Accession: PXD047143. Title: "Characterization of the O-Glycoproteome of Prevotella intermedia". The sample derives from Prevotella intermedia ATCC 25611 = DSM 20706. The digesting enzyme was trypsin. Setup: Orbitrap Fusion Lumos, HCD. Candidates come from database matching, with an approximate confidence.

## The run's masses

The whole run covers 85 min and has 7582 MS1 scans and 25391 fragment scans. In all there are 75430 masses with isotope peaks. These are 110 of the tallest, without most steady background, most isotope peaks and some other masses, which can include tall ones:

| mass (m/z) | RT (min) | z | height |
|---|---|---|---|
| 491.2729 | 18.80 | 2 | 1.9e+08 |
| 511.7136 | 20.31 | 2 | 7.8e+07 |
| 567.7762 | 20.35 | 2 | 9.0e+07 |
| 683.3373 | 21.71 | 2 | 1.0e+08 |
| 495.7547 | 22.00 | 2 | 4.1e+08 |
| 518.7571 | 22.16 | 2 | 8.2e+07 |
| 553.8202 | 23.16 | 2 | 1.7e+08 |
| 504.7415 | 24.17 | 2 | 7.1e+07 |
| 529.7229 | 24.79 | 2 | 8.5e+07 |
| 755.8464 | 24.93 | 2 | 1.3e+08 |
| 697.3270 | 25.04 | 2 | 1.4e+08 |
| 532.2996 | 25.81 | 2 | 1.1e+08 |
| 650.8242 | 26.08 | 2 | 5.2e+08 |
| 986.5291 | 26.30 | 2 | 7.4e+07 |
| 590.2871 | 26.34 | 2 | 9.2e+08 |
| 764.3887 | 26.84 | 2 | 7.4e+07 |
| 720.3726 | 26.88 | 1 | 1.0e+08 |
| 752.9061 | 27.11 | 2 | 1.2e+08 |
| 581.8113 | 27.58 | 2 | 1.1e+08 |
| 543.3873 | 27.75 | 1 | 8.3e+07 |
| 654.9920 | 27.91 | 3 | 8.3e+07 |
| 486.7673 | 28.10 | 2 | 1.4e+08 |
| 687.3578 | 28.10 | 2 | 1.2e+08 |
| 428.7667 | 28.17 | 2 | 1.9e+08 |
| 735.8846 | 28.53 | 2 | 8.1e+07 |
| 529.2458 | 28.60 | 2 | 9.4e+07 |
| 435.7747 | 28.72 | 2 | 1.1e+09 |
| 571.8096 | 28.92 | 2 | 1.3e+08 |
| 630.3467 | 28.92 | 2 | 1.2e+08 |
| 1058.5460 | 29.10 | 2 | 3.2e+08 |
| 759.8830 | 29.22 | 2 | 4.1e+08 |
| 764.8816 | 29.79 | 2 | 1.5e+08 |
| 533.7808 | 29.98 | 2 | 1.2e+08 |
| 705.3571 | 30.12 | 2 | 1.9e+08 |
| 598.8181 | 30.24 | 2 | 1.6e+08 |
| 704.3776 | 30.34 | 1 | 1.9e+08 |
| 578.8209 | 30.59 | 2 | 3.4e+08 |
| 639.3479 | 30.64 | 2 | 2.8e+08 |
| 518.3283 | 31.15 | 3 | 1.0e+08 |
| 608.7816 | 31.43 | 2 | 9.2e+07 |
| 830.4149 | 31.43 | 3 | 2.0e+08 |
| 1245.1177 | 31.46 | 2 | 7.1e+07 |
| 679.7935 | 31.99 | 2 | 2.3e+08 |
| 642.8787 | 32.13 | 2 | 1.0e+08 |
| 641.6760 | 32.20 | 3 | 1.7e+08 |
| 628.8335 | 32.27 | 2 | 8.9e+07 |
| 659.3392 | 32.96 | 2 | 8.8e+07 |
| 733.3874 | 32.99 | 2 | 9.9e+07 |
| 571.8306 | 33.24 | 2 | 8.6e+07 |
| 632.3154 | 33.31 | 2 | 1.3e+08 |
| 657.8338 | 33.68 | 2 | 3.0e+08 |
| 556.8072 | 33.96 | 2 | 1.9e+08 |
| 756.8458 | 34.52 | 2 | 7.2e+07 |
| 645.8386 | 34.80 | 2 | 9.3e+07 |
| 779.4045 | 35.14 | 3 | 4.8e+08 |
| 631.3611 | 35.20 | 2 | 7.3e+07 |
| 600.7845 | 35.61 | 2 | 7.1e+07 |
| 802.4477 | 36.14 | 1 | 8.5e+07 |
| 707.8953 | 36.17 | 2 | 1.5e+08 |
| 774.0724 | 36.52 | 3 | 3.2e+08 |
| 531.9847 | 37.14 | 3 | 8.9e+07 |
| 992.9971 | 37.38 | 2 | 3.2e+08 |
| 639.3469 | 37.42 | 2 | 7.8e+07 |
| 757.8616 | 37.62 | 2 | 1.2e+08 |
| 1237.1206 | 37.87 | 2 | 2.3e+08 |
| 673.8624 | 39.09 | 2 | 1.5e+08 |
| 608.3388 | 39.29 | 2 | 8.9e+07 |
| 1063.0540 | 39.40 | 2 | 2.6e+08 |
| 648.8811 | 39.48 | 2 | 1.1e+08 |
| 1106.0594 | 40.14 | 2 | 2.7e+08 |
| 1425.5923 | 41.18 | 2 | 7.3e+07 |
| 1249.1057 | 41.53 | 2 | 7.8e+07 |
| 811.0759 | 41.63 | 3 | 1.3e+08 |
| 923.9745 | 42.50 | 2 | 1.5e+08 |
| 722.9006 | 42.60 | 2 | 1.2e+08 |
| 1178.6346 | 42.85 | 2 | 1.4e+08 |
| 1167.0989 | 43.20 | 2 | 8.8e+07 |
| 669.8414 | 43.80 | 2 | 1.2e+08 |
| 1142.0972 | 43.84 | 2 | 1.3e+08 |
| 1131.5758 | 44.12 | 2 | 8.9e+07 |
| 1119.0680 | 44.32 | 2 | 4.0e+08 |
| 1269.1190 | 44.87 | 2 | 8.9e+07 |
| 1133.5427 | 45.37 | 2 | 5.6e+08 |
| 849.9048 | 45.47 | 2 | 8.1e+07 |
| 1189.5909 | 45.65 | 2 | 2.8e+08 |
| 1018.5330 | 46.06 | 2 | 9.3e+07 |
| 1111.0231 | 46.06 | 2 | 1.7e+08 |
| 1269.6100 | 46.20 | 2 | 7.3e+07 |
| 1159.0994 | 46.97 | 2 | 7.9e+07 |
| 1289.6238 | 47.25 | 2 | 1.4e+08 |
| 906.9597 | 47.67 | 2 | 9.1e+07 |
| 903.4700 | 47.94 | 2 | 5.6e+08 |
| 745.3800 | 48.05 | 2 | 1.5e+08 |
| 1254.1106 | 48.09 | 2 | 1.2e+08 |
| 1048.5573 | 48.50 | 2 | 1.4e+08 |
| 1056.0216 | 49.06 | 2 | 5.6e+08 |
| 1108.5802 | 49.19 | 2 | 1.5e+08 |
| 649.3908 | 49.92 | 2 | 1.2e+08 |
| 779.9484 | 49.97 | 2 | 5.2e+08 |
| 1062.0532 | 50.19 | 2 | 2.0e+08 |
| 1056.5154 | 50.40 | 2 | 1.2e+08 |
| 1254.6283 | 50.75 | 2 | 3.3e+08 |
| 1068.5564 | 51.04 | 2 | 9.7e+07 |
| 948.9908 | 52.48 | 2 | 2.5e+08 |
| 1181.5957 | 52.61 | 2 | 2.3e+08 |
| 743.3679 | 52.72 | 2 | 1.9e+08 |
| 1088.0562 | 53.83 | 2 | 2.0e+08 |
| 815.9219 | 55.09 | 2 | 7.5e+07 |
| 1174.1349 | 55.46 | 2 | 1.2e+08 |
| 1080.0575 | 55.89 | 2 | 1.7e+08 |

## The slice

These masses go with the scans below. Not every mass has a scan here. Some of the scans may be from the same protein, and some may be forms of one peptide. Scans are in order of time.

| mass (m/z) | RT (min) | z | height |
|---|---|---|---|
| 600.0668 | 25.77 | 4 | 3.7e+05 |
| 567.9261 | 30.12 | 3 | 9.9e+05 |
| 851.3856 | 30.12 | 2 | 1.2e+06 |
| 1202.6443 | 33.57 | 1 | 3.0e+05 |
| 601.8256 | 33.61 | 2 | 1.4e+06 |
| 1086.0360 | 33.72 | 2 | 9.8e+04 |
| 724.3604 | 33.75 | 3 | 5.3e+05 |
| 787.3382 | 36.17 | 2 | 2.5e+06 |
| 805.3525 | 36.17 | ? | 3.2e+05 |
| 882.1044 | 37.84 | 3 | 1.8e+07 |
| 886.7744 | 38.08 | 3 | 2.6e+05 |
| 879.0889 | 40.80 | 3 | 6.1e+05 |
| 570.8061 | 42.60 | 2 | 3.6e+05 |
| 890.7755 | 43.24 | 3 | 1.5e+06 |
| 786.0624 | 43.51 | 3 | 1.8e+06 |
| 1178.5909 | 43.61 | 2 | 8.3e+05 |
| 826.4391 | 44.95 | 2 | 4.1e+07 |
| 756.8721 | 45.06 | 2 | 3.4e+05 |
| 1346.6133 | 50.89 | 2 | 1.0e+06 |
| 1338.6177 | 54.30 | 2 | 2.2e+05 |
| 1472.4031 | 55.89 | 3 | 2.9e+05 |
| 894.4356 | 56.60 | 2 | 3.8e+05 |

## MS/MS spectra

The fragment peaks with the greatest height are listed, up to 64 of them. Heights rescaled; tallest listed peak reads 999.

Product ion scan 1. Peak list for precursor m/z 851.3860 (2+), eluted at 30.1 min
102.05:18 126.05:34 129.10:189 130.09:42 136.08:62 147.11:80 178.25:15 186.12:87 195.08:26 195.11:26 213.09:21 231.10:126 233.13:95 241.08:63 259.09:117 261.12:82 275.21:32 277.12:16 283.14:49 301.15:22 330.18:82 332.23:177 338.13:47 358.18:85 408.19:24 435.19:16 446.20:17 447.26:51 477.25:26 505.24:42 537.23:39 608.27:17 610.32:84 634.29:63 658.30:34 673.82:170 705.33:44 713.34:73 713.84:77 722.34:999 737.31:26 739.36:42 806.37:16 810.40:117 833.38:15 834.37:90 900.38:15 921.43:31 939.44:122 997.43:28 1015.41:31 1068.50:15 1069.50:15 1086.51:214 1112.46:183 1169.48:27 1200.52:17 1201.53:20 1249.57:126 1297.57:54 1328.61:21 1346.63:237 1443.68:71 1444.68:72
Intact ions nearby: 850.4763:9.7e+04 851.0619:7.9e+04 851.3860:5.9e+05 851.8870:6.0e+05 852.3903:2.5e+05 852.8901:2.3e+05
Hits: {"EEPPYFEAEYDGKK": "99%"}
Protein: WG repeat-containing protein (CLI71_10025, A0A1P8JKW7)
Peak annotations: a1 = 102.05, y1-H2O = 129.10, y1-NH3 = 130.09, Y immonium = 136.08, y1 = 147.11, int GK = 186.12, int PP = 195.11, a2 = 231.10, int PY-CO = 233.13, b2-H2O = 241.08, b2 = 259.09, int PY = 261.12, y2 = 275.21, int FE = 277.12, int DGK = 301.15, y3 = 332.23, b3-H2O = 338.13, int PPY = 358.18, int PYF = 408.19, b4-H2O = 435.19, y4 = 447.26, int PPYF = 505.24, int PYFE = 537.23, int PYFEA = 608.27, y5 = 610.32, int PPYFE = 634.29, y11^2+ = 673.82, int PPYFEA = 705.33, y12-H2O^2+ = 713.34, y12-H2O^2+ isotope = 713.84, y12^2+ = 722.34, int PYFEAE = 737.31, y6 = 739.36, y7 = 810.40, y8-H2O = 921.43, y8 = 939.44, y9-H2O = 1068.50, y9-H2O isotope = 1069.50, y9 = 1086.51, y10 = 1249.57, y11-H2O = 1328.61, y11 = 1346.63, y12 = 1443.68, y12 isotope = 1444.68

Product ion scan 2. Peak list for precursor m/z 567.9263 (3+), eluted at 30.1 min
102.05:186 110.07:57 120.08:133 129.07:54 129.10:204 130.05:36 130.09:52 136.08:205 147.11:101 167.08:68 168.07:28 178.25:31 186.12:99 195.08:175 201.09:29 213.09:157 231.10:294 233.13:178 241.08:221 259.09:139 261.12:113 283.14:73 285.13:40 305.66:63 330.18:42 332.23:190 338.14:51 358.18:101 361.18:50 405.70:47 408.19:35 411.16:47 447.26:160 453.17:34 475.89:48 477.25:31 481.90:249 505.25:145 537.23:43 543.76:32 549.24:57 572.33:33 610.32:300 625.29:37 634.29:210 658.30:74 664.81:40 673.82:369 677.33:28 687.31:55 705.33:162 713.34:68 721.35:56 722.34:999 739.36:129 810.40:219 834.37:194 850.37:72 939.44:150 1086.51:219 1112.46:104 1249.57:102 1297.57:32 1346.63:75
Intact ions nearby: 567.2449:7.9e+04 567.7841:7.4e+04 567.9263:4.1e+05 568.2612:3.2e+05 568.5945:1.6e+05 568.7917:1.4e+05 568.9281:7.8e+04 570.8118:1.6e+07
Same neutral mass as scan 1, at another charge and at about the same time. Shared peaks include scan 1's y6, y7, y8, y9, y10, y11, y11^2+ and y12^2+.
Hits: {"EEPPYFEAEYDGKK": "99%"}
Protein: WG repeat-containing protein (CLI71_10025, A0A1P8JKW7)
Peak annotations: a1 = 102.05, F immonium = 120.08, y1-H2O = 129.10, y1-NH3 = 130.09, Y immonium = 136.08, y1 = 147.11, int GK = 186.12, int EA = 201.09, a2 = 231.10, int PY-CO = 233.13, b2-H2O = 241.08, b2 = 259.09, int PY = 261.12, y5^2+ = 305.66, y3 = 332.23, b3-H2O = 338.14, int PPY = 358.18, y6-H2O^2+ = 361.18, y7^2+ = 405.70, int PYF = 408.19, y4 = 447.26, y12^3+ = 481.90, int PPYF = 505.25, int PYFE = 537.23, y9^2+ = 543.76, y5 = 610.32, y10^2+ = 625.29, int PPYFE = 634.29, y11-H2O^2+ = 664.81, y11^2+ = 673.82, int PPYFEA = 705.33, y12-H2O^2+ = 713.34, y6-H2O = 721.35, y12^2+ = 722.34, y6 = 739.36, y7 = 810.40, y8 = 939.44, y9 = 1086.51, y10 = 1249.57, y11 = 1346.63

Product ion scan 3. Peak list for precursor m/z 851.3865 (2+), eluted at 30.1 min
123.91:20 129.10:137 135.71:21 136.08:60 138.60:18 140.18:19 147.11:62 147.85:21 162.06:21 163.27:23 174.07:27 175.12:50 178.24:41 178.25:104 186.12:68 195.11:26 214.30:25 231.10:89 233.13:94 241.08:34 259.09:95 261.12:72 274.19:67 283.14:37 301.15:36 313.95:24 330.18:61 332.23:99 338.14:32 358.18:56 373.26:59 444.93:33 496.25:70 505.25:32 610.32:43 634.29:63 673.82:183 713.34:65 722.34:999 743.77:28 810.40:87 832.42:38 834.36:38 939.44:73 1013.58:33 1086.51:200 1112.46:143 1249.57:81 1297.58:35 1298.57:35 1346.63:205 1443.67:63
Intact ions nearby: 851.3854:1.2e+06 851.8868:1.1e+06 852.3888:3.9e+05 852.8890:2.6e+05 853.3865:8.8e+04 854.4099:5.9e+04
The same precursor as scan 1 and at about the same time. The peaks in common include scan 1's y7, y8, y9, y10, y11, y11^2+, y12 and y12^2+.
Hits: {"EEPPYFEAEYDGKK": "99%"}
Protein: WG repeat-containing protein (CLI71_10025, A0A1P8JKW7)
Peak annotations: y1-H2O = 129.10, Y immonium = 136.08, y1 = 147.11, int GK = 186.12, int PP = 195.11, a2 = 231.10, int PY-CO = 233.13, b2-H2O = 241.08, b2 = 259.09, int PY = 261.12, int DGK = 301.15, y3 = 332.23, b3-H2O = 338.14, int PPY = 358.18, int PPYF = 505.25, y5 = 610.32, int PPYFE = 634.29, y11^2+ = 673.82, y12-H2O^2+ = 713.34, y12^2+ = 722.34, y7 = 810.40, y8 = 939.44, y9 = 1086.51, y10 = 1249.57, y11 = 1346.63, y12 = 1443.67

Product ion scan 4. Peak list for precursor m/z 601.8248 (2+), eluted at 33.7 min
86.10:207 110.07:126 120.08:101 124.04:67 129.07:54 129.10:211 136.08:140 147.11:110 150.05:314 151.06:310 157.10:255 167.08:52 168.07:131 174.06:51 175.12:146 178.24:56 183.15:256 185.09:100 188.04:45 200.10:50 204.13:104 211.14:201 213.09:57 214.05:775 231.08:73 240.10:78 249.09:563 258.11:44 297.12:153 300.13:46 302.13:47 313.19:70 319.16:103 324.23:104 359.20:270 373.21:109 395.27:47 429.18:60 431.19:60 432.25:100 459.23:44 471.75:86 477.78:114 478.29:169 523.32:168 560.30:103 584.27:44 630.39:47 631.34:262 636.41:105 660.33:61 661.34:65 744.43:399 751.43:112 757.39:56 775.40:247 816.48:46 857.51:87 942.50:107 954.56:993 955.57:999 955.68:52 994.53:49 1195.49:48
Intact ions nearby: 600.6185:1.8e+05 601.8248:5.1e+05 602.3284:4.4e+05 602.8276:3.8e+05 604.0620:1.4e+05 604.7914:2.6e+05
Hits: {"TM(ox)PIIAQLDGK": "99%"}
Protein: WG repeat-containing protein (CLI71_10025, A0A1P8JKW7)
Peak annotations: L/I immonium = 86.10, y1-H2O = 129.10, y1 = 147.11, b2-CH4SO = 185.09, y2 = 204.13, b2-H2O = 231.08, b2 = 249.09, y3-NH3 = 302.13, int IAQ = 313.19, y3 = 319.16, int PII = 324.23, int PIIA = 395.27, y4 = 432.25, b4 = 459.23, y9^2+ = 477.78, int PIIAQ = 523.32, y5 = 560.30, y6 = 631.34, int PIIAQL = 636.41, y7 = 744.43, y8 = 857.51, y9 = 954.56, y9 isotope = 955.57

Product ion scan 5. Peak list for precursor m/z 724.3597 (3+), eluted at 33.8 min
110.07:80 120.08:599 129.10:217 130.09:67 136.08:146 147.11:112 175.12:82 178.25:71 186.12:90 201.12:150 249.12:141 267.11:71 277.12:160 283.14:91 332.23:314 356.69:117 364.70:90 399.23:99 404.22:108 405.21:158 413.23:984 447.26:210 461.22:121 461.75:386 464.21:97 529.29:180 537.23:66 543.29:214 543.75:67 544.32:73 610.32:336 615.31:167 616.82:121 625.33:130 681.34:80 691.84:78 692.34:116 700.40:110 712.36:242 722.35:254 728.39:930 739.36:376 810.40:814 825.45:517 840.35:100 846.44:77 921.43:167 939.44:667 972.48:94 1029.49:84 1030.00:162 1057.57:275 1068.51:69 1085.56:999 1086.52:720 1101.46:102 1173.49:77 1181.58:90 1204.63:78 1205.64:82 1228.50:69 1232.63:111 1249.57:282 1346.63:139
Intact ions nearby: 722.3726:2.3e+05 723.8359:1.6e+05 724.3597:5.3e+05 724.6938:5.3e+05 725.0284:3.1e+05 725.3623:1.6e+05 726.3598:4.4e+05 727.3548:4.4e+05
Against scan 3, the neutral mass is about 469.30 Da heavier. The peaks in common include that scan's y3, y5, y7, y8, y9, y10, y11 and y12^2+. Shifted by that mass: scan 3's b2 to 728.39 (b6 here).
Hits: {"ISLREEPPYFEAEYDGKK": "99%"}
Protein: WG repeat-containing protein (CLI71_10025, A0A1P8JKW7)
Peak annotations: F immonium = 120.08, y1-H2O = 129.10, y1-NH3 = 130.09, Y immonium = 136.08, y1 = 147.11, int GK = 186.12, b2 = 201.12, int FE-CO = 249.12, int FE = 277.12, y3 = 332.23, b6^2+ = 364.70, b7-H2O^2+ = 404.22, b7^2+ = 413.23, y4 = 447.26, y8-H2O^2+ = 461.22, b8^2+ = 461.75, int YDGK = 464.21, int PYFE = 537.23, b9^2+ = 543.29, y5 = 610.32, b10^2+ = 616.82, b11^2+ = 681.34, a6 = 700.40, y12^2+ = 722.35, b6 = 728.39, y6 = 739.36, y7 = 810.40, b7 = 825.45, y8-H2O = 921.43, y8 = 939.44, y17^2+ = 1029.49, y17^2+ isotope = 1030.00, a9 = 1057.57, b9 = 1085.56, y9 = 1086.52, a10 = 1204.63, a10 isotope = 1205.64, b10 = 1232.63, y10 = 1249.57, y11 = 1346.63

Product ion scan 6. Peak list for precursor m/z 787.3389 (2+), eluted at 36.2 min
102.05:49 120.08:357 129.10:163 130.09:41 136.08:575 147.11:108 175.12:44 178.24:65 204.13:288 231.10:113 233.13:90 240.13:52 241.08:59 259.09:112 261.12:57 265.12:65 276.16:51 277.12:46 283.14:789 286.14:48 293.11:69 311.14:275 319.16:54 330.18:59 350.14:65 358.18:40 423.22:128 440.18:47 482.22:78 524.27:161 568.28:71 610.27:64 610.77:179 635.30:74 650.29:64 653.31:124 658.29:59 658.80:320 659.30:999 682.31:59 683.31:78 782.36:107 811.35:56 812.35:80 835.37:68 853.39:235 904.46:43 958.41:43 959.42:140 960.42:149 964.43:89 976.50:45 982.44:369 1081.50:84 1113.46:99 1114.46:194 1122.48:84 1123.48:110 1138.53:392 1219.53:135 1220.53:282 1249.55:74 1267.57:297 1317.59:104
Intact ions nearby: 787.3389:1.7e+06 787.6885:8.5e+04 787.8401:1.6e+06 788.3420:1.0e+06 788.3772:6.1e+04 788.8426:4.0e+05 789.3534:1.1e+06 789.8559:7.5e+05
Against scan 2, this peptide measures about 128.09 Da lighter. Shared peaks include that scan's b2 and y1. Moved by the same mass: scan 2's y3 to 204.13 (y2 here), y4 to 319.16 (y3 here), y5 to 482.22 (y4 here), y7 to 682.31 (y6 here), y8 to 811.35 (y7 here).
Hits: {"EEPPYFEAEYDGK": "99%"}
Protein: WG repeat-containing protein (CLI71_10025, A0A1P8JKW7)
Peak annotations: a1 = 102.05, F immonium = 120.08, y1-H2O = 129.10, y1-NH3 = 130.09, Y immonium = 136.08, y1 = 147.11, y2 = 204.13, a2 = 231.10, b2-H2O = 241.08, b2 = 259.09, y3 = 319.16, int PPY = 358.18, int YFE = 440.18, y4 = 482.22, y11^2+ = 658.29, y6 = 682.31, y7 = 811.35, y8 = 958.41

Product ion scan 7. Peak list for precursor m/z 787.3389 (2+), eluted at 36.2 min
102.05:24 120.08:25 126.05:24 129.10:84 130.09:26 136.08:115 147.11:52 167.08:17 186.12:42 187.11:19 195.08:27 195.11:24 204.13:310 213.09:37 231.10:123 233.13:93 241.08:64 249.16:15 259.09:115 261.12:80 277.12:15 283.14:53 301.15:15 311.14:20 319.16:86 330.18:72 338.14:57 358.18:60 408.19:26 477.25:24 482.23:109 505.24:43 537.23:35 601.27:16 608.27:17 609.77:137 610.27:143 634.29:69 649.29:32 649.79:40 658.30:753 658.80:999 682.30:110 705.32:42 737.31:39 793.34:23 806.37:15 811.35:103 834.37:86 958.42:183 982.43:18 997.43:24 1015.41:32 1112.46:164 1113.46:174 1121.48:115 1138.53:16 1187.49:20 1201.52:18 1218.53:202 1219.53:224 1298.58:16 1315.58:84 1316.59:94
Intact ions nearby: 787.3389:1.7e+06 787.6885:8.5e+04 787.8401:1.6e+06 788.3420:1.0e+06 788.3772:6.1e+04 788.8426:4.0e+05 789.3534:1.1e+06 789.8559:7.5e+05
The same precursor as scan 6 and at about the same time. The peaks in common include that scan's y1, y2, y3, y4, y6, y7, y8 and y11^2+.
Hits: {"EEPPYFEAEYDGK": "99%"}
Protein: WG repeat-containing protein (CLI71_10025, A0A1P8JKW7)
Peak annotations: a1 = 102.05, F immonium = 120.08, y1-H2O = 129.10, y1-NH3 = 130.09, Y immonium = 136.08, y1 = 147.11, y2-H2O = 186.12, y2-NH3 = 187.11, int PP = 195.11, y2 = 204.13, a2 = 231.10, int PY-CO = 233.13, b2-H2O = 241.08, b2 = 259.09, int PY = 261.12, int FE = 277.12, int YF-CO = 283.14, y3-H2O = 301.15, int YF = 311.14, y3 = 319.16, b3-H2O = 338.14, int PPY = 358.18, int PYF = 408.19, y4 = 482.23, int PPYF = 505.24, int PYFE = 537.23, int PYFEA = 608.27, y10^2+ = 609.77, y10^2+ isotope = 610.27, int PPYFE = 634.29, y11-H2O^2+ = 649.29, y11-H2O^2+ isotope = 649.79, y11^2+ = 658.30, y11^2+ isotope = 658.80, y6 = 682.30, int PPYFEA = 705.32, int PYFEAE = 737.31, y7-H2O = 793.34, y7 = 811.35, y8 = 958.42, y9 = 1121.48, y10 = 1218.53, y10 isotope = 1219.53, y11 = 1315.58, y11 isotope = 1316.59

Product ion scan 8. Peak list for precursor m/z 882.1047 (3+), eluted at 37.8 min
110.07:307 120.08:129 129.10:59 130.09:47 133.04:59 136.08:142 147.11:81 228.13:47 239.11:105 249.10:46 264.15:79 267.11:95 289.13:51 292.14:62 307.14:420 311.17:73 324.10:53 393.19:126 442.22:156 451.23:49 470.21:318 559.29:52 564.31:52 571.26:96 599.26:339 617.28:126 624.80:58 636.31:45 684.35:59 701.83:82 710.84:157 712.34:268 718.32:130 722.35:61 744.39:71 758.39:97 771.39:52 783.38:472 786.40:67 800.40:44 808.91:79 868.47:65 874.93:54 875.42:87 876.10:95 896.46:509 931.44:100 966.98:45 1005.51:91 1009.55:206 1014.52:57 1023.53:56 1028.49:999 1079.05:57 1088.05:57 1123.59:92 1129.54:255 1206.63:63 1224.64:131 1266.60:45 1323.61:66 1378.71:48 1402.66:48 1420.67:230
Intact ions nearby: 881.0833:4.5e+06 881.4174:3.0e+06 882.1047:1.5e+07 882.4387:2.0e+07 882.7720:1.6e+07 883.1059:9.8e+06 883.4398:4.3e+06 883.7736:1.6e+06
Hits: {"FGQHELAIINTPGHTPGGVTFYC(cam)K": "99%"}
Protein: MBL fold hydrolase (CUB97_10375, A0A2M8M3L0)
Peak annotations: H immonium = 110.07, F immonium = 120.08, y1-H2O = 129.10, y1-NH3 = 130.09, C(cam) immonium = 133.04, Y immonium = 136.08, y1 = 147.11, int IN = 228.13, int HT = 239.11, int HE-H2O = 249.10, int HE = 267.11, y2-H2O = 289.13, int PGH = 292.14, y2 = 307.14, int PGGV = 311.17, int YC(cam) = 324.10, int TPGH = 393.19, a4 = 442.22, int HELA = 451.23, b4 = 470.21, int PGGVTF = 559.29, a5 = 571.26, b5 = 599.26, y4 = 617.28, y11-H2O^2+ = 624.80, a6 = 684.35, y13-H2O^2+ = 701.83, y13^2+ = 710.84, b6 = 712.34, y5 = 718.32, b14^2+ = 758.39, y21^3+ = 771.39, b7 = 783.38, b15-NH3^2+ = 800.40, b15^2+ = 808.91, a8 = 868.47, y16^2+ = 874.93, y16^2+ isotope = 875.42, parent-H2O^3+ = 876.10, b8 = 896.46, y8 = 931.44, y18^2+ = 966.98, b20-H2O^2+ = 1005.51, b9 = 1009.55, b20^2+ = 1014.52, y19^2+ = 1023.53, y9 = 1028.49, b21-H2O^2+ = 1079.05, b21^2+ = 1088.05, b10 = 1123.59, y10 = 1129.54, b11-H2O = 1206.63, b11 = 1224.64, y11 = 1266.60, y12 = 1323.61, b13 = 1378.71, y13-H2O = 1402.66, y13 = 1420.67

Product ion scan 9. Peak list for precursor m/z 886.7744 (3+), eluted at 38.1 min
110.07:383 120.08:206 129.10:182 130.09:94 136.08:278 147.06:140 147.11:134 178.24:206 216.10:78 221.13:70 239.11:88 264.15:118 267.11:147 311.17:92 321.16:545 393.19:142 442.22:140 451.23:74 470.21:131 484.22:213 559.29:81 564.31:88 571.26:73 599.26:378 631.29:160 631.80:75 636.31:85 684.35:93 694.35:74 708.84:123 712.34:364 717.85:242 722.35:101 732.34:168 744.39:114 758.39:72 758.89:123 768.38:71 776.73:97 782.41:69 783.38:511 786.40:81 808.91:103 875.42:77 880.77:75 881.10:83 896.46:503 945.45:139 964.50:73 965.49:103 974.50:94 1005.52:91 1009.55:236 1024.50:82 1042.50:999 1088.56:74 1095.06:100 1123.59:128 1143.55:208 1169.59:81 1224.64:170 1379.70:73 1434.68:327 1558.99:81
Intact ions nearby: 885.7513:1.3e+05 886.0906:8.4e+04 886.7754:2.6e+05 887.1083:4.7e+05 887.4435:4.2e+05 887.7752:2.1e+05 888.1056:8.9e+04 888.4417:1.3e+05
Against scan 8, this peptide measures about 14.01 Da heavier. Recurring here: that scan's b7, b8, b9, b10, b11, b14^2+, b15^2+ and y1. Moved by the same mass: scan 8's y2 to 321.16, y4 to 631.29, y5 to 732.34, y8 to 945.45, y9 to 1042.50.
Hits: {"FGQHELAIINTPGHTPGGVTFYC(pam)K": "90%"}
Protein: MBL fold hydrolase (CUB97_10375, A0A2M8M3L0)
Peak annotations: H immonium = 110.07, F immonium = 120.08, y1-H2O = 129.10, y1-NH3 = 130.09, Y immonium = 136.08, y1 = 147.11, int NT = 216.10, int HT = 239.11, int HE = 267.11, int PGGV = 311.17, y2 = 321.16, int TPGH = 393.19, a4 = 442.22, int HELA = 451.23, b4 = 470.21, y3 = 484.22, int PGGVTF = 559.29, a5 = 571.26, b5 = 599.26, y4 = 631.29, y11-H2O^2+ = 631.80, a6 = 684.35, y13-H2O^2+ = 708.84, b6 = 712.34, y13^2+ = 717.85, y5 = 732.34, b14^2+ = 758.39, b14^2+ isotope = 758.89, b7 = 783.38, b15^2+ = 808.91, parent-H2O^3+ = 880.77, parent-NH3^3+ = 881.10, b8 = 896.46, y8 = 945.45, b20-H2O^2+ = 1005.52, b9 = 1009.55, y9-H2O = 1024.50, y9 = 1042.50, y20^2+ = 1095.06, b10 = 1123.59, y10 = 1143.55, b22^2+ = 1169.59, b11 = 1224.64, y13 = 1434.68

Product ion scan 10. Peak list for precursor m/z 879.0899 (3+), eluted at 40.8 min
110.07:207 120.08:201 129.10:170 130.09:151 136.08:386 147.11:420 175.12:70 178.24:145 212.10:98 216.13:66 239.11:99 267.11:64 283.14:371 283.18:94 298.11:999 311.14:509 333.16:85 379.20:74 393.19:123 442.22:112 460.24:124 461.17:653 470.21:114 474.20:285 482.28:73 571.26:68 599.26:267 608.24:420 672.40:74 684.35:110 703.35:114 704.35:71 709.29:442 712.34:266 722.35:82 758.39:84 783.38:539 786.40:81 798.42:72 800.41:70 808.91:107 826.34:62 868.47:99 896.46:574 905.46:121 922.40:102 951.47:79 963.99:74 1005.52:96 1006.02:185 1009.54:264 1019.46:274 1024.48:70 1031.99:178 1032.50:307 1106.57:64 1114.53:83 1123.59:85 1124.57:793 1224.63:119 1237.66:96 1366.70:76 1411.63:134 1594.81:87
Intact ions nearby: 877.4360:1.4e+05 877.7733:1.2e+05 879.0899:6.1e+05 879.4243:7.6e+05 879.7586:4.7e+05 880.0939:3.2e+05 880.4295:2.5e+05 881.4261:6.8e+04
Compared with scan 8, this peptide measures about 9.04 Da lighter. The peaks in common include scan 8's b7, b8, b9, b10, b11, b14^2+, b15^2+ and y1. Shifted by that mass: that scan's y2 to 298.11, y4 to 608.24, y5 to 709.29, y8 to 922.40, y9 to 1019.46.
Hits: {"FGQHELAIINTPGHTPGGVTFYC(triox)K": "90%"}
Protein: MBL fold hydrolase (CUB97_10375, A0A2M8M3L0)
Peak annotations: H immonium = 110.07, F immonium = 120.08, y1-H2O = 129.10, y1-NH3 = 130.09, Y immonium = 136.08, y1 = 147.11, int PGG = 212.10, int HT = 239.11, int HE = 267.11, int FY-CO = 283.14, y2 = 298.11, int FY = 311.14, b3 = 333.16, int TPGH = 393.19, a4 = 442.22, y3 = 461.17, b4 = 470.21, a5 = 571.26, b5 = 599.26, y4 = 608.24, a6 = 684.35, y5 = 709.29, b6 = 712.34, b14^2+ = 758.39, b7 = 783.38, b15^2+ = 808.91, a8 = 868.47, b8 = 896.46, b18-H2O^2+ = 905.46, y8 = 922.40, b19^2+ = 963.99, b20-H2O^2+ = 1005.52, b20-H2O^2+ isotope = 1006.02, b9 = 1009.54, y9 = 1019.46, b10-NH3 = 1106.57, b10 = 1123.59, b11 = 1224.63, y13 = 1411.63

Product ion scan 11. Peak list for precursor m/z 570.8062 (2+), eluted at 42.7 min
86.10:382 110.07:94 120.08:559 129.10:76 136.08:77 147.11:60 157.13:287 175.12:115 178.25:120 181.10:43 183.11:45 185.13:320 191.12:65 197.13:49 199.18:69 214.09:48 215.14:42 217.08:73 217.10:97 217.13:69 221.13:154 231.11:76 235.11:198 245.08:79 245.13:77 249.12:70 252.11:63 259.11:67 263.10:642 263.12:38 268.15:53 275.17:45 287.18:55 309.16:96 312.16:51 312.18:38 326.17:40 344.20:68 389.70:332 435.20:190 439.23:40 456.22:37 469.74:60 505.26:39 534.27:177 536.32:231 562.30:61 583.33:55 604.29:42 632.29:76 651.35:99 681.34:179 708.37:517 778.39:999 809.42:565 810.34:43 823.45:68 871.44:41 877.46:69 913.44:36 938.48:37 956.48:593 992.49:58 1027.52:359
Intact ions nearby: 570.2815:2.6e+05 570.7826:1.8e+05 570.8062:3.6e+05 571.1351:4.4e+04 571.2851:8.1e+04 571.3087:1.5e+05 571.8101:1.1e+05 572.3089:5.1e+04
Hits: {"IAFTGDTLFR": "99%"}
Protein: MBL fold hydrolase (CUB97_10375, A0A2M8M3L0)
Peak annotations: L/I immonium = 86.10, F immonium = 120.08, a2 = 157.13, y1 = 175.12, b2 = 185.13, int TL-H2O = 197.13, int TL = 215.14, int DT = 217.08, int FT-CO = 221.13, int FT-H2O = 231.11, int FT = 249.12, y8-H2O^2+ = 469.74, y9-H2O^2+ = 505.26, y4 = 536.32, y5 = 651.35, y6 = 708.37, y7 = 809.42, y8-H2O = 938.48, y8 = 956.48, y9 = 1027.52

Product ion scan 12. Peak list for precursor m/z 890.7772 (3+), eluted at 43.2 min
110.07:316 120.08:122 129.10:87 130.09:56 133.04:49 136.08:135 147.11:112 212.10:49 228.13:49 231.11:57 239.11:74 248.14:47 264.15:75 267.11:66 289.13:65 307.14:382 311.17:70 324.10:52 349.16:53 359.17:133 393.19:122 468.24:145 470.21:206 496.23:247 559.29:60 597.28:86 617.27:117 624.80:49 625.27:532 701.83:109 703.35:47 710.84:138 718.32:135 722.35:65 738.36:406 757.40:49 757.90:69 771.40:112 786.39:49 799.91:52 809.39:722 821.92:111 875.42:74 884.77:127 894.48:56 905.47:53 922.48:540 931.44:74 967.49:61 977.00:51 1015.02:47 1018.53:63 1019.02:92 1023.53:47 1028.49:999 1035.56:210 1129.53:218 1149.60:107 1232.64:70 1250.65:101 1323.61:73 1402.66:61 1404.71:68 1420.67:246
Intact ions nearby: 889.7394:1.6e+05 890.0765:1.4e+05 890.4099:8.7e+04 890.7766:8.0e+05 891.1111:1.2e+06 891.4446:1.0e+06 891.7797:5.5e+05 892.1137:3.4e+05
Compared with scan 8, the neutral mass is about 26.02 Da heavier. Shared peaks include scan 8's y5, y8, y9, y10, y12, y13, y13^2+ and y19^2+. Moved by the same mass: that scan's b4 to 496.23, b5 to 625.27, b6 to 738.36, b7 to 809.39, b8 to 922.48.
Hits: {"(+26)-FGQHELAIINTPGHTPGGVTFYC(cam)K": "85%"}
Protein: MBL fold hydrolase (CUB97_10375, A0A2M8M3L0)
Peak annotations: H immonium = 110.07, F immonium = 120.08, y1-H2O = 129.10, y1-NH3 = 130.09, C(cam) immonium = 133.04, Y immonium = 136.08, y1 = 147.11, int PGG = 212.10, int IN = 228.13, b2 = 231.11, int HT = 239.11, int HE = 267.11, y2-H2O = 289.13, y2 = 307.14, int PGGV = 311.17, int YC(cam) = 324.10, b3 = 359.17, int TPGH = 393.19, a4 = 468.24, y3 = 470.21, b4 = 496.23, int PGGVTF = 559.29, a5 = 597.28, y4 = 617.27, y11-H2O^2+ = 624.80, b5 = 625.27, y13-H2O^2+ = 701.83, y13^2+ = 710.84, y5 = 718.32, b6 = 738.36, b14^2+ = 771.40, b7 = 809.39, b15^2+ = 821.92, parent-H2O^3+ = 884.77, a8 = 894.48, b8 = 922.48, y8 = 931.44, b19^2+ = 977.00, y19-NH3^2+ = 1015.02, b9-NH3 = 1018.53, y19^2+ = 1023.53, y9 = 1028.49, b9 = 1035.56, y10 = 1129.53, b10 = 1149.60, b11-H2O = 1232.64, b11 = 1250.65, y12 = 1323.61, y13-H2O = 1402.66, y13 = 1420.67

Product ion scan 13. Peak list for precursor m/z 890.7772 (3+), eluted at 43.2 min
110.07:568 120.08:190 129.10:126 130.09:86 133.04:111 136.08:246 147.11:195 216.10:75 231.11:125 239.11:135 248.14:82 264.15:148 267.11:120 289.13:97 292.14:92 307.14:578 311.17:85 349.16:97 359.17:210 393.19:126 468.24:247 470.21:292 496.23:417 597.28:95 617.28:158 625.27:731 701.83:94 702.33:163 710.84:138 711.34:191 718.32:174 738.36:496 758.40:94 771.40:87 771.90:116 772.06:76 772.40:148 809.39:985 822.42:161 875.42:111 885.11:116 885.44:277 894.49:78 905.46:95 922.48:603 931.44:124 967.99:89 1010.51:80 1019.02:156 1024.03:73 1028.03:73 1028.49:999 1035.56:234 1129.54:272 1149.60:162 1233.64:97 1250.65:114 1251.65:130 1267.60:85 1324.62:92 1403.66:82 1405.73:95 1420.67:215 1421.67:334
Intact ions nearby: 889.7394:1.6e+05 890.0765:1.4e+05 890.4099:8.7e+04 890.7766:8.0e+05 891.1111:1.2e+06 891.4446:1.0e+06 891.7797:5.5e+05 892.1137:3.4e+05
The same precursor as scan 12 and at about the same time. Recurring here: scan 12's y3, y4, y5, y8, y9, y10, y13 and y13^2+.
Hits: {"(+26)-FGQHELAIINTPGHTPGGVTFYC(cam)K": "85%"}
Protein: MBL fold hydrolase (CUB97_10375, A0A2M8M3L0)
Peak annotations: H immonium = 110.07, F immonium = 120.08, y1-H2O = 129.10, y1-NH3 = 130.09, C(cam) immonium = 133.04, Y immonium = 136.08, y1 = 147.11, int NT = 216.10, b2 = 231.11, int HT = 239.11, int HE = 267.11, y2-H2O = 289.13, int PGH = 292.14, y2 = 307.14, int PGGV = 311.17, b3 = 359.17, int TPGH = 393.19, a4 = 468.24, y3 = 470.21, b4 = 496.23, a5 = 597.28, y4 = 617.28, b5 = 625.27, y13-H2O^2+ = 701.83, y13^2+ = 710.84, y13^2+ isotope = 711.34, y5 = 718.32, b6 = 738.36, b14^2+ = 771.40, b14^2+ isotope = 771.90, b14^2+ 2nd isotope = 772.40, b7 = 809.39, parent-NH3^3+ = 885.11, parent-NH3^3+ isotope = 885.44, a8 = 894.49, b8 = 922.48, y8 = 931.44, b20-NH3^2+ = 1019.02, y9 = 1028.49, b9 = 1035.56, y10 = 1129.54, b10 = 1149.60, b11 = 1250.65, b11 isotope = 1251.65, y13 = 1420.67, y13 isotope = 1421.67

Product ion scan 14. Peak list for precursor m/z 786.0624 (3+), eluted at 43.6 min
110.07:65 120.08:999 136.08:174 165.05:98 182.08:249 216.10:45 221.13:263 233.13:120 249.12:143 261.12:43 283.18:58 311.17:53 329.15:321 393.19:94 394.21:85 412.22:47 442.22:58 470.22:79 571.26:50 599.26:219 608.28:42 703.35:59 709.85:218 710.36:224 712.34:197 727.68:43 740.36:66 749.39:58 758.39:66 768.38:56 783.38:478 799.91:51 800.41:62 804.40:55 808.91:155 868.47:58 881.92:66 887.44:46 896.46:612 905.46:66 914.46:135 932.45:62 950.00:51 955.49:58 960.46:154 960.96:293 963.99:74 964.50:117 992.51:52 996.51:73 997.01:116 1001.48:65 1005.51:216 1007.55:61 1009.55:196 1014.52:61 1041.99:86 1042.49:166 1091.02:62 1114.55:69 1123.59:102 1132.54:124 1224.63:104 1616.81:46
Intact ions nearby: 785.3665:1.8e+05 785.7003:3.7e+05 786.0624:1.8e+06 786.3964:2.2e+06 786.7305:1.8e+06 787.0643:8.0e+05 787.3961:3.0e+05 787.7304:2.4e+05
Against scan 8, the neutral mass is about 288.13 Da lighter. The peaks in common include that scan's b7, b8, b9, b10, b11, b14^2+, b15^2+ and b20^2+. Shifted by that mass: that scan's y4 to 329.15 (y2 here), y9 to 740.36 (y7 here), y13 to 1132.54 (y11 here).
Hits: {"FGQHELAIINTPGHTPGGVTFY": "99%"}
Protein: MBL fold hydrolase (CUB97_10375, A0A2M8M3L0)
Peak annotations: H immonium = 110.07, F immonium = 120.08, Y immonium = 136.08, y1 = 182.08, int NT = 216.10, int TF-CO = 221.13, int TF = 249.12, int PGGV = 311.17, y2 = 329.15, int TPGH = 393.19, int PGGVT = 412.22, a4 = 442.22, b4 = 470.22, a5 = 571.26, b5 = 599.26, b6 = 712.34, y7 = 740.36, b14^2+ = 758.39, b7 = 783.38, b15-H2O^2+ = 799.91, b15-H2O^2+ isotope = 800.41, b15^2+ = 808.91, a8 = 868.47, b8 = 896.46, b18-H2O^2+ = 905.46, b18^2+ = 914.46, b19-NH3^2+ = 955.49, y9-H2O = 960.46, b19^2+ = 963.99, b19^2+ isotope = 964.50, b9-NH3 = 992.51, b20-H2O^2+ = 1005.51, b9 = 1009.55, b20^2+ = 1014.52, b10 = 1123.59, y11 = 1132.54, b11 = 1224.63, b15 = 1616.81

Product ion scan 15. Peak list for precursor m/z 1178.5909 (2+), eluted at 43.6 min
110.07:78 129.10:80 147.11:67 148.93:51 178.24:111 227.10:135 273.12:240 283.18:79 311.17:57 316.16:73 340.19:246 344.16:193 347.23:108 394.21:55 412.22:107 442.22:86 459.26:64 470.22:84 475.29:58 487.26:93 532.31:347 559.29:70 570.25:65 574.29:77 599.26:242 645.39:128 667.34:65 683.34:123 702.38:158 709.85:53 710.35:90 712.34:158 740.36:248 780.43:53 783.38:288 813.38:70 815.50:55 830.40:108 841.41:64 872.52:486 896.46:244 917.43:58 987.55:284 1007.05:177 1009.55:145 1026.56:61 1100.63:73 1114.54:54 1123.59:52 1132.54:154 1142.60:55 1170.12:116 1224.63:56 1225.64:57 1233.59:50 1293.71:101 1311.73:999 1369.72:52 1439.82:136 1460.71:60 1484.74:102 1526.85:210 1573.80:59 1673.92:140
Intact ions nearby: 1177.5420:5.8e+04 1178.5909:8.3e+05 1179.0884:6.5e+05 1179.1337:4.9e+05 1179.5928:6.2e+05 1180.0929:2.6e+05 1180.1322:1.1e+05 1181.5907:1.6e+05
Same neutral mass as scan 14, in a different charge state and at about the same time. Shared peaks include scan 14's b6, b7, b8, b9, b10, b11, y7 and y11.
Hits: {"FGQHELAIINTPGHTPGGVTFY": "90%"}
Protein: MBL fold hydrolase (CUB97_10375, A0A2M8M3L0)
Peak annotations: H immonium = 110.07, int PGGV = 311.17, int PGGVT = 412.22, a4 = 442.22, b4 = 470.22, int PGGVTF = 559.29, b5 = 599.26, b6 = 712.34, y7 = 740.36, b7 = 783.38, y8 = 841.41, b8 = 896.46, b9 = 1009.55, y11-H2O = 1114.54, b10 = 1123.59, y11 = 1132.54, b11 = 1224.63, b11 isotope = 1225.64, y12 = 1233.59, y14 = 1460.71, y15 = 1573.80

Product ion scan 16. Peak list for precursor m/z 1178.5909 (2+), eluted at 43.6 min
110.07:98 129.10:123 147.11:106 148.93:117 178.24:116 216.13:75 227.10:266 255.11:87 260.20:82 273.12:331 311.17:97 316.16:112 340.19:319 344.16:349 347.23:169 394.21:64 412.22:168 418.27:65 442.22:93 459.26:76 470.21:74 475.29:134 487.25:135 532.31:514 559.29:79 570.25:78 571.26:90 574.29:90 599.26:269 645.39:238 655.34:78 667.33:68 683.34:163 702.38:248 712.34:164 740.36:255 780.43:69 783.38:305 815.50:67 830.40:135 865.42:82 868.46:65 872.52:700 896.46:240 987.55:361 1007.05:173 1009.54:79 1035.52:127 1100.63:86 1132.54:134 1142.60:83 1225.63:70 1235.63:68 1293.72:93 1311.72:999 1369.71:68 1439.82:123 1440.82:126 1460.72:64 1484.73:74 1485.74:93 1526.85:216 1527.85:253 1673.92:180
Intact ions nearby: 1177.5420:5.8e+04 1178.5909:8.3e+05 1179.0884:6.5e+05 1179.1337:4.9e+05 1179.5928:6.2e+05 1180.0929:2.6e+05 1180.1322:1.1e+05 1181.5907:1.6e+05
The same precursor as scan 15 and at about the same time. Shared peaks include that scan's b5, b6, b7, b8, b9, y7, y11 and y14.
Hits: {"FGQHELAIINTPGHTPGGVTFY": "90%"}
Protein: MBL fold hydrolase (CUB97_10375, A0A2M8M3L0)
Peak annotations: H immonium = 110.07, a4 = 442.22, b4 = 470.21, a5 = 571.26, b5 = 599.26, b6 = 712.34, y7 = 740.36, b7 = 783.38, a8 = 868.46, b8 = 896.46, b9 = 1009.54, y11 = 1132.54, y14 = 1460.72

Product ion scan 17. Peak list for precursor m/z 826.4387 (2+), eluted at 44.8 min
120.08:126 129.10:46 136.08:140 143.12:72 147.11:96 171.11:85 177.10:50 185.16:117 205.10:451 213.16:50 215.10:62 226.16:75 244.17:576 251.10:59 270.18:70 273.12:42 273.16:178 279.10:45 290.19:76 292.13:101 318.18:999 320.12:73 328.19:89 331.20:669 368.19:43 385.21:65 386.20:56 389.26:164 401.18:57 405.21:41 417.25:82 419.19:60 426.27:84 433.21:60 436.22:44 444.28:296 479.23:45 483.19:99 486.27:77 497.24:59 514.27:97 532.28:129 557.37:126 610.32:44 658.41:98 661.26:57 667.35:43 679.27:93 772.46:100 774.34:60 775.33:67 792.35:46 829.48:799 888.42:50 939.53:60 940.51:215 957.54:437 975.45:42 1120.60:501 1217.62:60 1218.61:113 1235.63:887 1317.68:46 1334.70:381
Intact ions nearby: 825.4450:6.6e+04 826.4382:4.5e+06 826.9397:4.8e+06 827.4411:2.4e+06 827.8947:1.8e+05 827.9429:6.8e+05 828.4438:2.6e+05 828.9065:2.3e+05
Hits: {"FGIVDYQGNTILSPK": "99%"}
Protein: WG repeat-containing protein (CLI71_10025, A0A1P8JKW7)
Peak annotations: F immonium = 120.08, y1-H2O = 129.10, Y immonium = 136.08, int GI-CO = 143.12, y1 = 147.11, int GI = 171.11, a2 = 177.10, int IV-CO = 185.16, b2 = 205.10, int IV = 213.16, int VD = 215.10, y2-H2O = 226.16, y2 = 244.17, int DY-CO = 251.10, int GIV = 270.18, int GNT = 273.12, int DY = 279.10, a3 = 290.19, int YQ = 292.13, b3 = 318.18, int IVD = 328.19, y3 = 331.20, int GIVD = 385.21, int GNTI = 386.20, a4 = 389.26, int QGNT = 401.18, b4 = 417.25, y4-H2O = 426.27, y4 = 444.28, b5-H2O = 514.27, b5 = 532.28, y5 = 557.37, y6 = 658.41, y7 = 772.46, y8 = 829.48, y9-H2O = 939.53, y9-NH3 = 940.51, y9 = 957.54, y10 = 1120.60, y11-H2O = 1217.62, y11-NH3 = 1218.61, y11 = 1235.63, y12-NH3 = 1317.68, y12 = 1334.70

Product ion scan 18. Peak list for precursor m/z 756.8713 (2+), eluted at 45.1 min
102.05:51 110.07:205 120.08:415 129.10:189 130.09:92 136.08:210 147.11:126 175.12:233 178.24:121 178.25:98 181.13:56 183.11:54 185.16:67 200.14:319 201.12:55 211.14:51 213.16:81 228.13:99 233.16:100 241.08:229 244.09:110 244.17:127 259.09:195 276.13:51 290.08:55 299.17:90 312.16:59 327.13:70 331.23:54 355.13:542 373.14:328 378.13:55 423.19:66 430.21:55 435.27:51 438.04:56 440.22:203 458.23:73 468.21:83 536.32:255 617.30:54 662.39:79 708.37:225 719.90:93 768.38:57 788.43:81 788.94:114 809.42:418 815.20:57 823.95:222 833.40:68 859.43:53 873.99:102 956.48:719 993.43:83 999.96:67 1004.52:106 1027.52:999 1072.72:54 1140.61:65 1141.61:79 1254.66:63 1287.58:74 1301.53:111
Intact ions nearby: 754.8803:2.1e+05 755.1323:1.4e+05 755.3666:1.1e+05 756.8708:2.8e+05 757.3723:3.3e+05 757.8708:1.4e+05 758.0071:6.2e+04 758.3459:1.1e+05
Against scan 11, this peptide measures about 372.13 Da heavier. Recurring here: that scan's y1, y4, y6, y7, y8 and y9.
Hits: {"EENIAFTGDTLFR": "99%"}
Protein: MBL fold hydrolase (CUB97_10375, A0A2M8M3L0)
Peak annotations: a1 = 102.05, F immonium = 120.08, y1 = 175.12, int NI-CO = 200.14, int NI = 228.13, b2-H2O = 241.08, int EN = 244.09, b2 = 259.09, int NIA = 299.17, b3-H2O = 355.13, b3 = 373.14, y3 = 435.27, b4-H2O = 468.21, y4 = 536.32, y6 = 708.37, y7 = 809.42, y8 = 956.48, y9 = 1027.52, y10 = 1140.61, y10 isotope = 1141.61, y11 = 1254.66

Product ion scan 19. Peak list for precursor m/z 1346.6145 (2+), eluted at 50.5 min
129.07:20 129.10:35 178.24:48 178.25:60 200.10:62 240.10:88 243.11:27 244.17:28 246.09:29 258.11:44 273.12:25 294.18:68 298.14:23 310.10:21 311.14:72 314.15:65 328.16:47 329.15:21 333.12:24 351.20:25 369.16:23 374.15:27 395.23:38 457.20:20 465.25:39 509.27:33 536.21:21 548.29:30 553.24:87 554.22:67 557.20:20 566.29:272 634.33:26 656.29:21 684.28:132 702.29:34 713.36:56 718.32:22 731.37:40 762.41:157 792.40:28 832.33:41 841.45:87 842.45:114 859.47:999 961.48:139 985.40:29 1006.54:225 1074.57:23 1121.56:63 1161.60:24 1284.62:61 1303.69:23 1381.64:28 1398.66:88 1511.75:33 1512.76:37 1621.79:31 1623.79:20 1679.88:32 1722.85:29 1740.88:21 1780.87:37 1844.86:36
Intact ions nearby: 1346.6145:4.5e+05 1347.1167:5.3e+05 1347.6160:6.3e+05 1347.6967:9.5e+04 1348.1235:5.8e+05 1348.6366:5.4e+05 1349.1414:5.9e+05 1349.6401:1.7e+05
Hits: {"EQAQNMFGM(ox)QLNYDFPPVGNTFK": "99%"}
Protein: MBL fold hydrolase (CUB97_10375, A0A2M8M3L0)
Peak annotations: y1-H2O = 129.10, int QA = 200.10, b2-H2O = 240.10, int QN = 243.11, int NM = 246.09, b2 = 258.11, int GNT = 273.12, y2 = 294.18, b3-H2O = 311.14, int AQN = 314.15, int QAQ = 328.16, b3 = 329.15, int GM(ox)Q = 333.12, int PPVG = 351.20, int QNM = 374.15, y3 = 395.23, b4 = 457.20, int PPVGN = 465.25, y4 = 509.27, y5-H2O = 548.29, b5-H2O = 553.24, b5-NH3 = 554.22, y5 = 566.29, b6-H2O = 684.28, b6 = 702.29, y7 = 762.41, b7-NH3 = 832.33, y8-H2O = 841.45, y8-NH3 = 842.45, y8 = 859.47, y9 = 1006.54, y10 = 1121.56, y11 = 1284.62, y12-NH3 = 1381.64, y12 = 1398.66, y13 = 1511.75, y13 isotope = 1512.76, y14-H2O = 1621.79, y15-CH4SO = 1722.85

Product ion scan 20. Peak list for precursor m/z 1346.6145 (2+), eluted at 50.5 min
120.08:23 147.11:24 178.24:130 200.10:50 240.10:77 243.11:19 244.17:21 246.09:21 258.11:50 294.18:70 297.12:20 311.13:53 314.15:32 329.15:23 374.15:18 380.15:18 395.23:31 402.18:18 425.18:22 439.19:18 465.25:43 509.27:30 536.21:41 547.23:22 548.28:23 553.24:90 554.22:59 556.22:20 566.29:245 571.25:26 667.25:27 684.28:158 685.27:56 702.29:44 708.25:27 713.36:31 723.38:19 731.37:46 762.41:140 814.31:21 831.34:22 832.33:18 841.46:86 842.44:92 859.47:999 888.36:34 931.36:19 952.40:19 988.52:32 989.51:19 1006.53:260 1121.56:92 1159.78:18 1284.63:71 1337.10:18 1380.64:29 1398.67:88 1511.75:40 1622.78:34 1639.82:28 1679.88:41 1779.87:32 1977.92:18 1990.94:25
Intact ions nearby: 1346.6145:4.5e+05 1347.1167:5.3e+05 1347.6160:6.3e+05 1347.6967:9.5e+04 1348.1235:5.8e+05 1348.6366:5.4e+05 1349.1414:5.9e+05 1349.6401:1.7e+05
Same precursor as scan 19 and at about the same time. Recurring here: that scan's y5, y7, y8, y9, y10, y11, y12 and y13.
Hits: {"EQAQNMFGM(ox)QLNYDFPPVGNTFK": "99%"}
Protein: MBL fold hydrolase (CUB97_10375, A0A2M8M3L0)
Peak annotations: F immonium = 120.08, y1 = 147.11, int QA = 200.10, b2-H2O = 240.10, int QN = 243.11, int NM = 246.09, b2 = 258.11, y2 = 294.18, b3-H2O = 311.13, int AQN = 314.15, b3 = 329.15, int QNM = 374.15, y3 = 395.23, b4-H2O = 439.19, int PPVGN = 465.25, y4 = 509.27, y5-H2O = 548.28, b5-H2O = 553.24, b5-NH3 = 554.22, y5 = 566.29, b5 = 571.25, b6-H2O = 684.28, b6 = 702.29, y7 = 762.41, b7-H2O = 831.34, b7-NH3 = 832.33, y8-H2O = 841.46, y8-NH3 = 842.44, y8 = 859.47, b8-H2O = 888.36, y9-H2O = 988.52, y9-NH3 = 989.51, y9 = 1006.53, y10 = 1121.56, y11 = 1284.63, y12 = 1398.67, y13 = 1511.75, y14-NH3 = 1622.78, y14 = 1639.82, y16-CH4SO = 1779.87, y17 = 1990.94

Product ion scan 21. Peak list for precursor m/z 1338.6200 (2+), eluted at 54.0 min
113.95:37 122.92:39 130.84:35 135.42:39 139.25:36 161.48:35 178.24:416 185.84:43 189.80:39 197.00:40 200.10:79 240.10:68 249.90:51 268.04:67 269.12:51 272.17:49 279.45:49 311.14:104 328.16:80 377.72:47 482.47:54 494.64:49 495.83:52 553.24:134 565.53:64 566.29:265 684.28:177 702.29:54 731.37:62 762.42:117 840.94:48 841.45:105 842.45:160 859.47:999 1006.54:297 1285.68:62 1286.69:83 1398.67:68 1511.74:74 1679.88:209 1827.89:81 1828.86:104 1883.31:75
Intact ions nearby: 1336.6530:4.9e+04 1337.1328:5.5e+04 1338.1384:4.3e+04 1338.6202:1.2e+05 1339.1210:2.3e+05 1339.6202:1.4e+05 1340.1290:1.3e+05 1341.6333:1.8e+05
Compared with scan 19, this peptide measures about 15.99 Da lighter. The peaks in common include scan 19's b6, y5, y7, y8, y9, y12 and y13.
Hits: {"EQAQNMFGMQLNYDFPPVGNTFK": "90%"}
Protein: MBL fold hydrolase (CUB97_10375, A0A2M8M3L0)
Peak annotations: int QA = 200.10, b2-H2O = 240.10, b3-H2O = 311.14, int QAQ = 328.16, b5-H2O = 553.24, y5 = 566.29, b6-H2O = 684.28, b6 = 702.29, y7 = 762.42, y8-H2O = 841.45, y8-NH3 = 842.45, y8 = 859.47, y9 = 1006.54, y12 = 1398.67, y13 = 1511.74, y16 = 1827.89

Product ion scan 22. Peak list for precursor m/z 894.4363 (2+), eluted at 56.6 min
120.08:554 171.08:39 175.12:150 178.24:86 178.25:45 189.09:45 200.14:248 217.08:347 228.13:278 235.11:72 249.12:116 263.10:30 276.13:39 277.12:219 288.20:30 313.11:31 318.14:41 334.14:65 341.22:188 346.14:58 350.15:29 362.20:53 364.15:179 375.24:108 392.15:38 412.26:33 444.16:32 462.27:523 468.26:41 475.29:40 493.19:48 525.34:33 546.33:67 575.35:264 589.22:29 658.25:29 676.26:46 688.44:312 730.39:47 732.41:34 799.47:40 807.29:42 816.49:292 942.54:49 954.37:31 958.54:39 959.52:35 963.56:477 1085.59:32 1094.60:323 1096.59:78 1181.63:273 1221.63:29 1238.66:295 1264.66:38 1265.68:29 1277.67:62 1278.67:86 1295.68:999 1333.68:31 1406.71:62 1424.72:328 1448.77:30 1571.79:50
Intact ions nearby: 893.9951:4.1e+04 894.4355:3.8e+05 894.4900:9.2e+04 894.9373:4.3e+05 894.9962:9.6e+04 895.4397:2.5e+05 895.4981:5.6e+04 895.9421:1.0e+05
Hits: {"TDFEGGSMFQLISSLR": "99%"}
Protein: MBL fold hydrolase (CUB97_10375, A0A2M8M3L0)
Peak annotations: F immonium = 120.08, y1 = 175.12, a2 = 189.09, b2 = 217.08, int DF-CO = 235.11, int FE-CO = 249.12, int DF = 263.10, int FQ = 276.13, int FE = 277.12, y2 = 288.20, int FEG = 334.14, b3-H2O = 346.14, b3 = 364.15, y3 = 375.24, int DFE = 392.15, y4 = 462.27, b4 = 493.19, y5 = 575.35, b6-H2O = 589.22, b7-H2O = 676.26, y6 = 688.44, y7-NH3 = 799.47, b8-H2O = 807.29, y7 = 816.49, b9-H2O = 954.37, y8 = 963.56, y9 = 1094.60, y10 = 1181.63, y11-NH3 = 1221.63, y11 = 1238.66, y12-H2O = 1277.67, y12-H2O isotope = 1278.67, y12 = 1295.68, y13-H2O = 1406.71, y13 = 1424.72, y14 = 1571.79

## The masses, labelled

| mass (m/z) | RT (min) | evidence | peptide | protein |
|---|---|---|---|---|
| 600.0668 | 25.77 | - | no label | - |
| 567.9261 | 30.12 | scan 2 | EEPPYFEAEYDGKK | WG repeat-containing protein (A0A1P8JKW7) |
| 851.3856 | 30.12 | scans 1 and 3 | EEPPYFEAEYDGKK | WG repeat-containing protein (A0A1P8JKW7) |
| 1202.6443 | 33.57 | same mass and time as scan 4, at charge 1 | TM(ox)PIIAQLDGK | WG repeat-containing protein (A0A1P8JKW7) |
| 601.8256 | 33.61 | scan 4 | TM(ox)PIIAQLDGK | WG repeat-containing protein (A0A1P8JKW7) |
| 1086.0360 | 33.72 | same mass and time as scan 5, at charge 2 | ISLREEPPYFEAEYDGKK | WG repeat-containing protein (A0A1P8JKW7) |
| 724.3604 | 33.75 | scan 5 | ISLREEPPYFEAEYDGKK | WG repeat-containing protein (A0A1P8JKW7) |
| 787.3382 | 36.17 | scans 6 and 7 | EEPPYFEAEYDGK | WG repeat-containing protein (A0A1P8JKW7) |
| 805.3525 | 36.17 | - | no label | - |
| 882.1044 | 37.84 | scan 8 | FGQHELAIINTPGHTPGGVTFYC(cam)K | MBL fold hydrolase (A0A2M8M3L0) |
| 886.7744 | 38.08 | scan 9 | FGQHELAIINTPGHTPGGVTFYC(pam)K | MBL fold hydrolase (A0A2M8M3L0) |
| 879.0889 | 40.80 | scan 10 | FGQHELAIINTPGHTPGGVTFYC(triox)K | MBL fold hydrolase (A0A2M8M3L0) |
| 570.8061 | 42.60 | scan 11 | IAFTGDTLFR | MBL fold hydrolase (A0A2M8M3L0) |
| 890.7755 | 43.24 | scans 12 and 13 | (+26)-FGQHELAIINTPGHTPGGVTFYC(cam)K | MBL fold hydrolase (A0A2M8M3L0) |
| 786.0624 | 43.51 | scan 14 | FGQHELAIINTPGHTPGGVTFY | MBL fold hydrolase (A0A2M8M3L0) |
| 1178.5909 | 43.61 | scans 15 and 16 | FGQHELAIINTPGHTPGGVTFY | MBL fold hydrolase (A0A2M8M3L0) |
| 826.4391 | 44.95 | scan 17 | FGIVDYQGNTILSPK | WG repeat-containing protein (A0A1P8JKW7) |
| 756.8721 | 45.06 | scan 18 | EENIAFTGDTLFR | MBL fold hydrolase (A0A2M8M3L0) |
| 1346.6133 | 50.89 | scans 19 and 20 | EQAQNMFGM(ox)QLNYDFPPVGNTFK | MBL fold hydrolase (A0A2M8M3L0) |
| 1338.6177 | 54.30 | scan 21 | EQAQNMFGMQLNYDFPPVGNTFK | MBL fold hydrolase (A0A2M8M3L0) |
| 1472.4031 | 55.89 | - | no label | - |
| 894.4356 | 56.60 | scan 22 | TDFEGGSMFQLISSLR | MBL fold hydrolase (A0A2M8M3L0) |

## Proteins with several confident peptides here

- Scans 1, 2, 3, 4, 5, 6, 7 and 17: 5 peptides of WG repeat-containing protein (CLI71_10025, A0A1P8JKW7). These scans cover residues 133-147, 163-173 and 194-211 of its 221 residues.
- Scans 8, 9, 10, 11, 12, 13, 14, 15, 16, 18, 19, 20, 21 and 22: 6 peptides of MBL fold hydrolase (CUB97_10375, A0A2M8M3L0). These scans cover residues 95-117, 124-160 and 166-181 of its 214 residues.